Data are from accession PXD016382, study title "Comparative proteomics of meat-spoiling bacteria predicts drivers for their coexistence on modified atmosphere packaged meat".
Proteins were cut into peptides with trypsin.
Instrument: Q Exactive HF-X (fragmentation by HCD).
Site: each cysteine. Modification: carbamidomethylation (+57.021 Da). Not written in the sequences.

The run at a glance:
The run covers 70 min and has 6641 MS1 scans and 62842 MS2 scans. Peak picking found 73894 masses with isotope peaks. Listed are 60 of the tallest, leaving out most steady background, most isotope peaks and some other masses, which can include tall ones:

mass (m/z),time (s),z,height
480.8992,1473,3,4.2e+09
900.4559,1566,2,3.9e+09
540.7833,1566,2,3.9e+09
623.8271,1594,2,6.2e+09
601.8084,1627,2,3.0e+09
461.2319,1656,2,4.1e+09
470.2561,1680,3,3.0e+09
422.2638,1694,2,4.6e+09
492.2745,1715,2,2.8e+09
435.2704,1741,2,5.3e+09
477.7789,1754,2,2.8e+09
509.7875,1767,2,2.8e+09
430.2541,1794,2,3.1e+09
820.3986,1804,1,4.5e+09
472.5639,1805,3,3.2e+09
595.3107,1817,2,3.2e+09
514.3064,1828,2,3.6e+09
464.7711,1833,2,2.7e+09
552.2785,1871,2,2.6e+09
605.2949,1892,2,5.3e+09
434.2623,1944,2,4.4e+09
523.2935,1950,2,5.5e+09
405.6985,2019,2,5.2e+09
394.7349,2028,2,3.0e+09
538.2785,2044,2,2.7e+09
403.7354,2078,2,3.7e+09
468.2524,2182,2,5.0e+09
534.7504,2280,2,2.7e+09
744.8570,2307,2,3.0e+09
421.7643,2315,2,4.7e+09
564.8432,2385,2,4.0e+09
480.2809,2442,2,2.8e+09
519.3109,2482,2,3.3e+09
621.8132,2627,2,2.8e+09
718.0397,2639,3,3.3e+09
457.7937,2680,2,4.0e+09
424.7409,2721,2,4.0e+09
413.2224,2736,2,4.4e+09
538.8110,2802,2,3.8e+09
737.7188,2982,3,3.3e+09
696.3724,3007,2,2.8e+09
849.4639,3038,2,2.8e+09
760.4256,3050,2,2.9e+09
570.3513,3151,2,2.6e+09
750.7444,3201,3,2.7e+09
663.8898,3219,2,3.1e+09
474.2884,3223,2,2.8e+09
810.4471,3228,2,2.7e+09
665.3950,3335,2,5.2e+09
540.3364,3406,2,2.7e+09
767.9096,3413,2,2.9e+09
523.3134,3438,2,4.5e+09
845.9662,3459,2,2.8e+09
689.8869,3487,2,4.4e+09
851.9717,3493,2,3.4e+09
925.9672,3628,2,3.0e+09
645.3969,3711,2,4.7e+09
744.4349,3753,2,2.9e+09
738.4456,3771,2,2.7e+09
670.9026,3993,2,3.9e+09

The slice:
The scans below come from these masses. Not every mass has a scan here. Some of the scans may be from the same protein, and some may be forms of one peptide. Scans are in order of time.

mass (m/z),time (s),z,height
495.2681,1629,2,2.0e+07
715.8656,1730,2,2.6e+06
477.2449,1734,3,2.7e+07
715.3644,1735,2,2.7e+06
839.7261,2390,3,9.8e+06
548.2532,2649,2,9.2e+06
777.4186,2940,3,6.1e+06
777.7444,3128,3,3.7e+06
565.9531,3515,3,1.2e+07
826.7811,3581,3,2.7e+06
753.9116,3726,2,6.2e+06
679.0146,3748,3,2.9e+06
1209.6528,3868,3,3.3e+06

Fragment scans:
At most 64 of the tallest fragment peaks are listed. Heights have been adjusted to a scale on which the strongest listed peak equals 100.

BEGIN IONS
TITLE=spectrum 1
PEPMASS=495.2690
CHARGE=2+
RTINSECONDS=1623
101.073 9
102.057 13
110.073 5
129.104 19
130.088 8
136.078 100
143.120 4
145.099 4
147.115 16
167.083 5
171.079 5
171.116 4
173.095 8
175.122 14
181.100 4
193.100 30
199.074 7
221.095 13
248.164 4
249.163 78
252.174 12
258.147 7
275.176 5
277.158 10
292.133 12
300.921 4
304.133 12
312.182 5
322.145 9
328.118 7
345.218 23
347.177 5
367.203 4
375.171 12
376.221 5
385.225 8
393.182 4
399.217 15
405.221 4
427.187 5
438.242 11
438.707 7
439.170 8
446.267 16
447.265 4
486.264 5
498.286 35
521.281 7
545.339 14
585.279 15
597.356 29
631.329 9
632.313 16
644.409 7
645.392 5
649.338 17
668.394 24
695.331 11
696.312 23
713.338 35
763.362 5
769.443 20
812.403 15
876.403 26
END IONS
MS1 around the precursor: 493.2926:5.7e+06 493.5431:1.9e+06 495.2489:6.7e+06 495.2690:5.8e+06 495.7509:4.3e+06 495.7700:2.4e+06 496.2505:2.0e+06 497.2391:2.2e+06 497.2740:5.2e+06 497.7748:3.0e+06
Likeliest peptide: ESEVVTPTK (probable, 90%)
Protein: Lipoprotein (RAK27_14845, A0AAW9JWE3)
Peak assignments:
| m/z | ion |
|---|---|
| 102.057 | a1 |
| 129.104 | y1-H2O |
| 130.088 | y1-NH3 |
| 147.115 | y1 |
| 199.074 | b2-H2O |
| 248.164 | y2 |
| 328.118 | b3-H2O |
| 345.218 | y3 |
| 427.187 | b4-H2O |
| 446.267 | y4 |
| 486.264 | precursor-H2O 2+ |
| 545.339 | y5 |
| 644.409 | y6 |
Probably mixed in: LYQM(ox)YQK (2+), giving y2 275.176, b2 277.158, b3 405.221, y3 438.242, y4 585.279, y5 713.338, y6 876.403

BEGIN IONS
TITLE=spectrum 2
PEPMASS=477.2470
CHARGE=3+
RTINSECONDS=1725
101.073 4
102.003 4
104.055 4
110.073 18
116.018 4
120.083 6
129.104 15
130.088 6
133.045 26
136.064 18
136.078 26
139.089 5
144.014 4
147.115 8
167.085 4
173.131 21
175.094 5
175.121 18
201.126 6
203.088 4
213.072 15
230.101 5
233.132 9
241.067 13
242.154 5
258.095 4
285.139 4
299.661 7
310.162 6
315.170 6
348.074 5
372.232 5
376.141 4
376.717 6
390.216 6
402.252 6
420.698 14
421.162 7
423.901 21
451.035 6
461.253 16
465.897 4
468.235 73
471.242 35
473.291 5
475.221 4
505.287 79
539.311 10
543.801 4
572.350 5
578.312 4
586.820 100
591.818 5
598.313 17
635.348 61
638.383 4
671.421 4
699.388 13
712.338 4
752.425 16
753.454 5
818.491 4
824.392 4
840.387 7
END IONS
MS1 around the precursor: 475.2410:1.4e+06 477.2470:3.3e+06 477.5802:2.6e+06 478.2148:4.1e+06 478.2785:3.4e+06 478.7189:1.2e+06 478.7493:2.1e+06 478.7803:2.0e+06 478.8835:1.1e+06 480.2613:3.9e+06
Likeliest peptide: CPYGPRPEAQVR (secure, 99%)
Protein: Glutamate racemase (racE, A0AAW9K1Q4)
Peak assignments:
| m/z | ion |
|---|---|
| 101.073 | Imm-Q |
| 133.045 | a1 |
| 136.078 | Imm-Y |
| 175.121 | y1 |
| 230.101 | a2 |
| 258.095 | b2 |
| 402.252 | y3 |
| 421.162 | b3 |
| 423.901 | y11 3+ |
| 471.242 | precursor-H2O 3+ |
| 473.291 | y4 |
| 505.287 | y9 2+ |
| 578.312 | y10-NH3 2+ |
| 586.820 | y10 2+ |
| 635.348 | y11 2+ |
| 699.388 | y6 |

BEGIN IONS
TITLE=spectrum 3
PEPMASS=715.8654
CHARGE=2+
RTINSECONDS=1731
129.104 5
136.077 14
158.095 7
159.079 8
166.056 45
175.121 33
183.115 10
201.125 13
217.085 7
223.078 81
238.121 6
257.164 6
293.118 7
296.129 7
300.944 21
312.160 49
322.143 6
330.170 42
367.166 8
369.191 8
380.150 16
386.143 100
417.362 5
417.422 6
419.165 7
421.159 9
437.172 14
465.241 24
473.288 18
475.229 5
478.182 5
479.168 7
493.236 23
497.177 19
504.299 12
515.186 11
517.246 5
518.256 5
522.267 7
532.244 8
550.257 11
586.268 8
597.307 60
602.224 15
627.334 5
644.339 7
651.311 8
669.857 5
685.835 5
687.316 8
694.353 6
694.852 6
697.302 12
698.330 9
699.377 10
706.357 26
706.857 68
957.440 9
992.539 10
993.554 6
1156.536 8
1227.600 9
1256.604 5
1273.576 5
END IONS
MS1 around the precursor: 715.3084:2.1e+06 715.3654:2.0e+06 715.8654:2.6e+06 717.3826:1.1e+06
Likeliest peptide: CPYGPRPEAQVR isolated at M+1 (probable, 90%)
Protein: Glutamate racemase (racE, A0AAW9K1Q4)
Peak assignments:
| m/z | ion |
|---|---|
| 136.077 | Imm-Y |
| 158.095 | y1-NH3 |
| 175.121 | y1 |
| 257.164 | y2-NH3 |
| 421.159 | b3 |
| 473.288 | y4 |
| 478.182 | b4 |
| 706.357 | precursor-H2O 2+ |
| 706.857 | precursor-NH3 2+ |
| 957.440 | b8 |
| 992.539 | y9-NH3 |
| 1156.536 | b10 |

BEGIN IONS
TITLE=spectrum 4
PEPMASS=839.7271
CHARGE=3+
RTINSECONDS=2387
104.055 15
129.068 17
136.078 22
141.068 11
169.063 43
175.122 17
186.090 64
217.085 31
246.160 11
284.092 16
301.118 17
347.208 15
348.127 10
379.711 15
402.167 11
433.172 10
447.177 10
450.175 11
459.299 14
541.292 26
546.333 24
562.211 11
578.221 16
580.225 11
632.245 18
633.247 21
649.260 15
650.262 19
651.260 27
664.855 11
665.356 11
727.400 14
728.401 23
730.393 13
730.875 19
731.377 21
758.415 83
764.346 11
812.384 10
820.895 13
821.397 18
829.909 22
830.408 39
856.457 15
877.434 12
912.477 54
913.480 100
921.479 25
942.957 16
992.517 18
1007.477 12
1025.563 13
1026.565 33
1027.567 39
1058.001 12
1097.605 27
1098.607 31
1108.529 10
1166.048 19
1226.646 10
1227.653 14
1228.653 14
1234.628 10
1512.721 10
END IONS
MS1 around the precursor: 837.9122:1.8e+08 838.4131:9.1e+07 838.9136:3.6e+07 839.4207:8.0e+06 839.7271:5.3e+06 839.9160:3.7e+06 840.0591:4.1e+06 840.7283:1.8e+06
Likeliest peptide: GQDTTEMIQYDGNAAYPDSPSKK isolated at M+1 (secure, 99%)
Protein: Lipoprotein (RAK27_14845, A0AAW9JWE3)
Peak assignments:
| m/z | ion |
|---|---|
| 104.055 | Imm-M |
| 136.078 | Imm-Y |
| 169.063 | b2-NH3 |
| 186.090 | b2 |
| 284.092 | b3-NH3 |
| 301.118 | b3 |
| 379.711 | y7 2+ |
| 402.167 | b4 |
| 447.177 | internal-DTTE |
| 459.299 | y4 |
| 546.333 | y5 |
| 758.415 | y7 |
| 812.384 | y15-NH3 2+ |
| 820.895 | y15 2+ |
| 821.397 | y15 2+ 13C |
| 877.434 | y16 2+ |
| 921.479 | y8 |
| 942.957 | y17 2+ |
| 992.517 | y9 |
| 1007.477 | y18 2+ |
| 1058.001 | y19 2+ |
| 1108.529 | y20 2+ |
| 1166.048 | y21 2+ |
| 1234.628 | y12 |
| 1512.721 | y14 |

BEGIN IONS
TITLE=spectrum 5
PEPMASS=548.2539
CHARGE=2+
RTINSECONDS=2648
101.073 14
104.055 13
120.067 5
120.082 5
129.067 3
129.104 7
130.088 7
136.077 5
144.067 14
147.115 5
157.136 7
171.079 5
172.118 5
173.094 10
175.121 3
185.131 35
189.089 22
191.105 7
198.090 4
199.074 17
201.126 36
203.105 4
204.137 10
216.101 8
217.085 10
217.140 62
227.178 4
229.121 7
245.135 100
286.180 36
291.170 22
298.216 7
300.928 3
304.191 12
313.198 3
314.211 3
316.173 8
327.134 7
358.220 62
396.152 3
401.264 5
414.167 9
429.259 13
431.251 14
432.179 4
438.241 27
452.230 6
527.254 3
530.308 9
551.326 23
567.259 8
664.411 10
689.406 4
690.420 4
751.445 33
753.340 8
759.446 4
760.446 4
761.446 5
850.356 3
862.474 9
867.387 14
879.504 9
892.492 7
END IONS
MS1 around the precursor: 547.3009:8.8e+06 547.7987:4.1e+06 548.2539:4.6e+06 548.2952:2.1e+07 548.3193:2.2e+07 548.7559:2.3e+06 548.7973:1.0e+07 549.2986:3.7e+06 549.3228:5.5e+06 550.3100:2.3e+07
Likeliest peptide: DINWDNYR (probable, 90%)
Protein: Lipoprotein (RAK27_14845, A0AAW9JWE3)
Peak assignments:
| m/z | ion |
|---|---|
| 136.077 | Imm-Y |
| 175.121 | y1 |
| 201.126 | a2 |
| 229.121 | b2 |
| 452.230 | y3 |
| 567.259 | y4 |
| 753.340 | y5 |
| 850.356 | y6-NH3 |
| 867.387 | y6 |

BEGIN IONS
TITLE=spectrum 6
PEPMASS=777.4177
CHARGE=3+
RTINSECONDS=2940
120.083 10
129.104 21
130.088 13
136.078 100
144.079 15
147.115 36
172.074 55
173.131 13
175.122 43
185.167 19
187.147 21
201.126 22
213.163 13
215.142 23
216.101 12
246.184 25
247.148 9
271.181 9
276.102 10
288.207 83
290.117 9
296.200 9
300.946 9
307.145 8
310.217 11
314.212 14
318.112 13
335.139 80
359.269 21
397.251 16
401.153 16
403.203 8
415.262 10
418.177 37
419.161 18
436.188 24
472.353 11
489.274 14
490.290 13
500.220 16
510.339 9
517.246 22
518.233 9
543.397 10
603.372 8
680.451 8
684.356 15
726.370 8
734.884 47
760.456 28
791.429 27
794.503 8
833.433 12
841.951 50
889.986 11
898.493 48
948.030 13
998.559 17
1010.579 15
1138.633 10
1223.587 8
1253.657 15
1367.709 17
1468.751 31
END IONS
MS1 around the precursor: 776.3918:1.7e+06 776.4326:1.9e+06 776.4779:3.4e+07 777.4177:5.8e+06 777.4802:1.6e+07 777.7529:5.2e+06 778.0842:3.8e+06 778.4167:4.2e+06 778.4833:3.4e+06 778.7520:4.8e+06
Likeliest peptide: NGYTVITITNDQSENHALLVK (secure, 99%)
Protein: Lipoprotein (RAK27_14845, A0AAW9JWE3)
Peak assignments:
| m/z | ion |
|---|---|
| 129.104 | y1-H2O |
| 130.088 | y1-NH3 |
| 136.078 | Imm-Y |
| 144.079 | a2 |
| 147.115 | y1 |
| 172.074 | b2 |
| 173.131 | internal-TV-CO |
| 185.167 | internal-VI-CO |
| 187.147 | internal-IT-CO |
| 201.126 | internal-TV |
| 213.163 | internal-VI |
| 215.142 | internal-IT |
| 216.101 | internal-TN |
| 246.184 | y2 |
| 296.200 | internal-TVI-H2O |
| 307.145 | a3 |
| 314.212 | internal-TVI |
| 318.112 | b3-NH3 |
| 335.139 | b3 |
| 359.269 | y3 |
| 415.262 | internal-TVIT |
| 418.177 | b4-H2O |
| 419.161 | b4-NH3 |
| 436.188 | b4 |
| 472.353 | y4 |
| 517.246 | b5-H2O |
| 518.233 | b5-NH3 |
| 543.397 | y5 |
| 680.451 | y6 |
| 684.356 | y12 2+ |
| 726.370 | y13-NH3 2+ |
| 734.884 | y13 2+ |
| 791.429 | y14 2+ |
| 794.503 | y7 |
| 833.433 | y15-NH3 2+ |
| 841.951 | y15 2+ |
| 889.986 | y16-NH3 2+ |
| 898.493 | y16 2+ |
| 948.030 | y17 2+ |
| 998.559 | y18 2+ |
| 1010.579 | y9 |
| 1138.633 | y10 |
| 1253.657 | y11 |
| 1367.709 | y12 |
| 1468.751 | y13 |

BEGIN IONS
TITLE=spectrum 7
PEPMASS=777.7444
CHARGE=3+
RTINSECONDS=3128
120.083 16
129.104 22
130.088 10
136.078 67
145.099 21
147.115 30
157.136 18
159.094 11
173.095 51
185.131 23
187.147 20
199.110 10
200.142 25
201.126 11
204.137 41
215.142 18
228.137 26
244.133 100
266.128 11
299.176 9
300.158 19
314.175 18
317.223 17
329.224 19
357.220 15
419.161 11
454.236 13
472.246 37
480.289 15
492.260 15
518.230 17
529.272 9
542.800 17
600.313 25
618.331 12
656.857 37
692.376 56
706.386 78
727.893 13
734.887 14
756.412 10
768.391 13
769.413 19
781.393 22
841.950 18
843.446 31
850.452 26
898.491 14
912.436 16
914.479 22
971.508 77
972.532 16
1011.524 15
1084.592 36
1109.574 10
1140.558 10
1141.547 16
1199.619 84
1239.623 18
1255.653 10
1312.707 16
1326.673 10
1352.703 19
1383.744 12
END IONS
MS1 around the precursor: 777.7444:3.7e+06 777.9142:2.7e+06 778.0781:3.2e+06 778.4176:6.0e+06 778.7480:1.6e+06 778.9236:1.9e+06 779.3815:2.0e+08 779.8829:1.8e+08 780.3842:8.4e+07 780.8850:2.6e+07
Against scan 6, the neutral mass is about 0.98 Da heavier. Shared peaks include that scan's y1, y13 2+, y15 2+ and y16 2+.
Likeliest peptide: N(deam)GYTVITITNDQSENHALLVK (uncertain, 55%)
Protein: Lipoprotein (RAK27_14845, A0AAW9JWE3), if the peptide is right
Peak assignments:
| m/z | ion |
|---|---|
| 130.088 | y1-NH3 |
| 136.078 | Imm-Y |
| 147.115 | y1 |
| 419.161 | b4-H2O |
| 518.230 | b5-H2O |
| 618.331 | y11-H2O 2+ |
| 734.887 | y13 2+ |
| 841.950 | y15 2+ |
| 898.491 | y16 2+ |

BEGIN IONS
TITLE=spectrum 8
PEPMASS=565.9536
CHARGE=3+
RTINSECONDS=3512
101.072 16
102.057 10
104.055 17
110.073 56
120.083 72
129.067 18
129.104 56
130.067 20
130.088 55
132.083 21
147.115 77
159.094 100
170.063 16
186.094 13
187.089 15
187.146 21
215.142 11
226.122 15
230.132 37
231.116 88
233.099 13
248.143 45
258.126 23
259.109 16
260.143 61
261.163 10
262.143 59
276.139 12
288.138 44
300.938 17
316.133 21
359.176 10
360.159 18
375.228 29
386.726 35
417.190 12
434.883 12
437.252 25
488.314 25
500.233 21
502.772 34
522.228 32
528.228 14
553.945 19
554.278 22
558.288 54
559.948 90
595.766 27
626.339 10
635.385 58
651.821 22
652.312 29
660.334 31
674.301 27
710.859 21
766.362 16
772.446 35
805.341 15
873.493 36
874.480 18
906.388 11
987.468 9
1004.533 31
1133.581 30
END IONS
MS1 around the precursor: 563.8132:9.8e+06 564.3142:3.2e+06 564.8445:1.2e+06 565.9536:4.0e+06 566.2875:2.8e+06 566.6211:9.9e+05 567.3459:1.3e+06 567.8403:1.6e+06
Likeliest peptide: QFTWEMTHFLLDK (secure, 99%)
Protein: Glutamate racemase (racE, A0AAW9K1Q4)
Peak assignments:
| m/z | ion |
|---|---|
| 101.072 | a1 |
| 102.057 | Imm-E |
| 104.055 | Imm-M |
| 110.073 | Imm-H |
| 120.083 | Imm-F |
| 129.104 | y1-H2O |
| 130.088 | y1-NH3 |
| 147.115 | y1 |
| 159.094 | Imm-W |
| 233.099 | internal-MT |
| 248.143 | a2 |
| 258.126 | b2-H2O |
| 259.109 | b2-NH3 |
| 260.143 | internal-TW-CO |
| 261.163 | internal-FL |
| 262.143 | y2 |
| 276.139 | b2 |
| 288.138 | internal-TW |
| 316.133 | internal-WE |
| 359.176 | b3-H2O |
| 360.159 | b3-NH3 |
| 375.228 | y3 |
| 386.726 | y6 2+ |
| 437.252 | y7 2+ |
| 488.314 | y4 |
| 502.772 | y8 2+ |
| 522.228 | b8-H2O 2+ |
| 558.288 | y9-H2O 2+ |
| 559.948 | precursor-H2O 3+ |
| 595.766 | b9-H2O 2+ |
| 635.385 | y5 |
| 651.821 | y10-NH3 2+ |
| 652.312 | b10-H2O 2+ |
| 660.334 | y10 2+ |
| 674.301 | b5-H2O |
| 710.859 | y11 2+ |
| 766.362 | b12-H2O 2+ |
| 772.446 | y6 |
| 805.341 | b6-H2O |
| 873.493 | y7 |
| 906.388 | b7-H2O |
| 1004.533 | y8 |
| 1133.581 | y9 |

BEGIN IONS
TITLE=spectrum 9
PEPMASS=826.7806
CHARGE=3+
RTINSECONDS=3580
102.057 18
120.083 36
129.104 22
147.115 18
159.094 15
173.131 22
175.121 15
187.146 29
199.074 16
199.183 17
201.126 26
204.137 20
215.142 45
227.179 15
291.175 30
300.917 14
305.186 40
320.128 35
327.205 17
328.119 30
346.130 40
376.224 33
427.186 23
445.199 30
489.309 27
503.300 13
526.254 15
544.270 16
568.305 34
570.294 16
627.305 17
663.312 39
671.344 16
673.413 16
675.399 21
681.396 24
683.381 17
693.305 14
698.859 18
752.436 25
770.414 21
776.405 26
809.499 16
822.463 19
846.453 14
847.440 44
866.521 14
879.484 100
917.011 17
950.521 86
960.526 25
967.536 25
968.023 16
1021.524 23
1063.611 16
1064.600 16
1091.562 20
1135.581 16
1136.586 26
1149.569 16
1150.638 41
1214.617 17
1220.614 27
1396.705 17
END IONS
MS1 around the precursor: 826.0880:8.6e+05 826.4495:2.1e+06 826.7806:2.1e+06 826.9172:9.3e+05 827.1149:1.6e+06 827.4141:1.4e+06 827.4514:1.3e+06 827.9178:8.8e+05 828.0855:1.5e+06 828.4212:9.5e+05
Likeliest peptide: ESEVVTPTKNELSIAGFWLATGK isolated at M+1 (secure, 99%)
Protein: Lipoprotein (RAK27_14845, A0AAW9JWE3)
Peak assignments:
| m/z | ion |
|---|---|
| 102.057 | a1 |
| 120.083 | Imm-F |
| 129.104 | y1-H2O |
| 147.115 | y1 |
| 159.094 | Imm-W |
| 173.131 | internal-VT-CO |
| 199.074 | b2-H2O |
| 201.126 | internal-VT |
| 204.137 | y2 |
| 305.186 | y3 |
| 327.205 | internal-PTK |
| 328.119 | b3-H2O |
| 346.130 | b3 |
| 376.224 | y4 |
| 427.186 | b4-H2O |
| 445.199 | b4 |
| 489.309 | y5 |
| 526.254 | b5-H2O |
| 544.270 | b5 |
| 570.294 | internal-PTKNE |
| 627.305 | b6-H2O |
| 683.381 | internal-PTKNEL |
| 698.859 | b13-H2O 2+ |
| 822.463 | y7 |
| 879.484 | y8 |
| 917.011 | y17 2+ |
| 950.521 | y9 |
| 967.536 | y18 2+ |
| 1063.611 | y10 |
| 1150.638 | y11 |
| 1396.705 | b13-H2O |

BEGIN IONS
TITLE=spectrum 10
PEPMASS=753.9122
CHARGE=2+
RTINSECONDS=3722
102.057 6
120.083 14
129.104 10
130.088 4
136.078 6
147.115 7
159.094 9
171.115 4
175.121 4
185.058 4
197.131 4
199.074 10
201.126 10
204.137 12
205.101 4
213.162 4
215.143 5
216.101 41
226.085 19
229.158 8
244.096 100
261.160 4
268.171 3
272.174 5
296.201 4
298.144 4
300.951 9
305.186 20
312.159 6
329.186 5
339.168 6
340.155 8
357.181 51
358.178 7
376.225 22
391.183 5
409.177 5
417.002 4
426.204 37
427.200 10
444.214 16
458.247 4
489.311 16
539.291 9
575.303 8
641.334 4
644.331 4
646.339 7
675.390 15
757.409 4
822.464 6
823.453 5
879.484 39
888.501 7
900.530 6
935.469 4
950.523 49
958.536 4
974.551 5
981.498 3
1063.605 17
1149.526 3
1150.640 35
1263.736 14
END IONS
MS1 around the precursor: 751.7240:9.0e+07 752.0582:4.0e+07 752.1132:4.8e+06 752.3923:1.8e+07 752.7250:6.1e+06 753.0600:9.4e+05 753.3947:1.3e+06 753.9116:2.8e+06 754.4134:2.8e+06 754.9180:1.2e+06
Likeliest peptide: NELSIAGFWLATGK (secure, 99%)
Protein: Lipoprotein (RAK27_14845, A0AAW9JWE3)
Peak assignments:
| m/z | ion |
|---|---|
| 102.057 | Imm-E |
| 120.083 | Imm-F |
| 129.104 | y1-H2O |
| 130.088 | y1-NH3 |
| 147.115 | y1 |
| 159.094 | Imm-W |
| 201.126 | internal-LS |
| 204.137 | y2 |
| 205.101 | internal-GF |
| 216.101 | a2 |
| 226.085 | b2-H2O |
| 244.096 | b2 |
| 305.186 | y3 |
| 329.186 | a3 |
| 339.168 | b3-H2O |
| 340.155 | b3-NH3 |
| 357.181 | b3 |
| 376.225 | y4 |
| 391.183 | internal-GFW |
| 426.204 | b4-H2O |
| 444.214 | b4 |
| 489.311 | y5 |
| 539.291 | b5-H2O |
| 675.390 | y6 |
| 822.464 | y7 |
| 879.484 | y8 |
| 950.523 | y9 |
| 1063.605 | y10 |
| 1150.640 | y11 |
| 1263.736 | y12 |

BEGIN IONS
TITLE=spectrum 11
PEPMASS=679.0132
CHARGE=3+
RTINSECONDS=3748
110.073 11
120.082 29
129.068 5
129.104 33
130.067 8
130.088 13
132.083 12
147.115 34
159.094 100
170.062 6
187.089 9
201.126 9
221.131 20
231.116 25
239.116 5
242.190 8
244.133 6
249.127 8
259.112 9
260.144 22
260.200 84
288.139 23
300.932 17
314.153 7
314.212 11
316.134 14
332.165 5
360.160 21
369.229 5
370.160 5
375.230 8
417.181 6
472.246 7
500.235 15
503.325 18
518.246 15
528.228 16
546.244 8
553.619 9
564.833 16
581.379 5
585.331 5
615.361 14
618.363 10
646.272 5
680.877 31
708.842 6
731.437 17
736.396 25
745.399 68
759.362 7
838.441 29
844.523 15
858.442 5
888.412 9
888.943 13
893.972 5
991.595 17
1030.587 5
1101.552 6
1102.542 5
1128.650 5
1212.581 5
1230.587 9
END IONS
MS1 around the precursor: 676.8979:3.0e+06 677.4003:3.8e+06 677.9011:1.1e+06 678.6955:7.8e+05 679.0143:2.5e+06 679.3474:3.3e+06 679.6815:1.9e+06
Likeliest peptide: (pyro)-QFTWEMTHFLLDKDIK (secure, 99%)
Protein: Glutamate racemase (racE, A0AAW9K1Q4)
Peak assignments:
| m/z | ion |
|---|---|
| 110.073 | Imm-H |
| 120.082 | Imm-F |
| 129.104 | y1-H2O |
| 130.088 | y1-NH3 |
| 147.115 | y1 |
| 159.094 | Imm-W |
| 221.131 | internal-FT-CO |
| 231.116 | a2 |
| 239.116 | internal-TH |
| 242.190 | y2-H2O |
| 244.133 | internal-DK |
| 249.127 | internal-FT |
| 259.112 | b2 |
| 260.144 | internal-TW-CO |
| 260.200 | y2 |
| 288.139 | internal-TW |
| 316.134 | internal-WE |
| 332.165 | a3 |
| 360.160 | b3 |
| 370.160 | internal-MTH |
| 375.230 | y3 |
| 417.181 | internal-TWE |
| 472.246 | internal-LDKD |
| 503.325 | y4 |
| 518.246 | a4 |
| 528.228 | b4-H2O |
| 546.244 | b4 |
| 564.833 | y9 2+ |
| 615.361 | y10 2+ |
| 680.877 | y11 2+ |
| 731.437 | y6 |
| 736.396 | y12-H2O 2+ |
| 745.399 | y12 2+ |
| 838.441 | y13 2+ |
| 844.523 | y7 |
| 888.412 | b14 2+ |
| 991.595 | y8 |
| 1128.650 | y9 |

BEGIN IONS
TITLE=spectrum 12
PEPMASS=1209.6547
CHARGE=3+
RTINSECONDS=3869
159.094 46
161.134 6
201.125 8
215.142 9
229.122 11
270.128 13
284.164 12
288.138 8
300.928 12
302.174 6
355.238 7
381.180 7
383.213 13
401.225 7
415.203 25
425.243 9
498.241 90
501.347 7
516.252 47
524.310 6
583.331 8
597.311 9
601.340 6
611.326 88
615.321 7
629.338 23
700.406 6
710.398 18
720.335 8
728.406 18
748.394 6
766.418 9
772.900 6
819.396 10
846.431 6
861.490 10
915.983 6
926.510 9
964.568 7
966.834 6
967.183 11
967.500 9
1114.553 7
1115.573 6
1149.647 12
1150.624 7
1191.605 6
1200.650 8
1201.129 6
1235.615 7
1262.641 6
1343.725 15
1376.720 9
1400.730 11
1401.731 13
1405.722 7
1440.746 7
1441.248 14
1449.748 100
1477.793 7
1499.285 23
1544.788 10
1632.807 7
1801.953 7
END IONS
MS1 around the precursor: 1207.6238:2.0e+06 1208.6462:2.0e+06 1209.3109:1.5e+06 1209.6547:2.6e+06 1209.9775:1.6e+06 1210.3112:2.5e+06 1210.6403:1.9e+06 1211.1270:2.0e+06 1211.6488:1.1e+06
Likeliest peptide: DLWTIVPDGTQGNTITLHWTNIGGAGGSYVQLIK isolated at M+1 (probable, 90%)
Protein: Lipoprotein (RAK27_14845, A0AAW9JWE3)
Peak assignments:
| m/z | ion |
|---|---|
| 159.094 | Imm-W |
| 201.125 | a2 |
| 215.142 | internal-TI |
| 229.122 | b2 |
| 270.128 | internal-WT-H2O |
| 288.138 | internal-WT |
| 355.238 | internal-QLI |
| 383.213 | internal-LWT-H2O |
| 401.225 | internal-LWT |
| 415.203 | b3 |
| 425.243 | internal-IVPD |
| 498.241 | b4-H2O |
| 501.347 | y4 |
| 516.252 | b4 |
| 601.340 | a5 |
| 611.326 | b5-H2O |
| 629.338 | b5 |
| 700.406 | a6 |
| 710.398 | b6-H2O |
| 728.406 | b6 |
| 964.568 | y9 |
| 1149.647 | y12 |
| 1200.650 | y23 2+ |
| 1343.725 | y26 2+ |
| 1440.746 | y28-H2O 2+ |
| 1441.248 | y28-NH3 2+ |
| 1449.748 | y28 2+ |
| 1499.285 | y29 2+ |

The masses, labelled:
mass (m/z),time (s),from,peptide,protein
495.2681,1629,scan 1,ESEVVTPTK,Lipoprotein (A0AAW9JWE3)
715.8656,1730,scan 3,CPYGPRPEAQVR isolated at M+1,racE
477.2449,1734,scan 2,CPYGPRPEAQVR,racE
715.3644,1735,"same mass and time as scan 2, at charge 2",CPYGPRPEAQVR,racE
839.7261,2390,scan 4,GQDTTEMIQYDGNAAYPDSPSKK isolated at M+1,Lipoprotein (A0AAW9JWE3)
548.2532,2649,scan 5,DINWDNYR,Lipoprotein (A0AAW9JWE3)
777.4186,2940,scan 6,NGYTVITITNDQSENHALLVK,Lipoprotein (A0AAW9JWE3)
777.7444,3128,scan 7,N(deam)GYTVITITNDQSENHALLVK (uncertain),"Lipoprotein (A0AAW9JWE3), if the peptide is right"
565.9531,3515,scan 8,QFTWEMTHFLLDK,racE
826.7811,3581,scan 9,ESEVVTPTKNELSIAGFWLATGK isolated at M+1,Lipoprotein (A0AAW9JWE3)
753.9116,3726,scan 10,NELSIAGFWLATGK,Lipoprotein (A0AAW9JWE3)
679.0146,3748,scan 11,(pyro)-QFTWEMTHFLLDKDIK,racE
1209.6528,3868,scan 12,DLWTIVPDGTQGNTITLHWTNIGGAGGSYVQLIK isolated at M+1,Lipoprotein (A0AAW9JWE3)

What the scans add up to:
- Scans 1, 4, 5, 6, 9, 10 and 12: 7 peptides of Lipoprotein (RAK27_14845, A0AAW9JWE3). These scans cover residues 61-83, 117-137, 206-213 and 215-271 of its 282 residues. Scan 7 may belong here too.
- Scans 2, 3, 8 and 11: 3 peptides of Glutamate racemase (racE, A0AAW9K1Q4). These scans cover residues 40-67 of its 270 residues.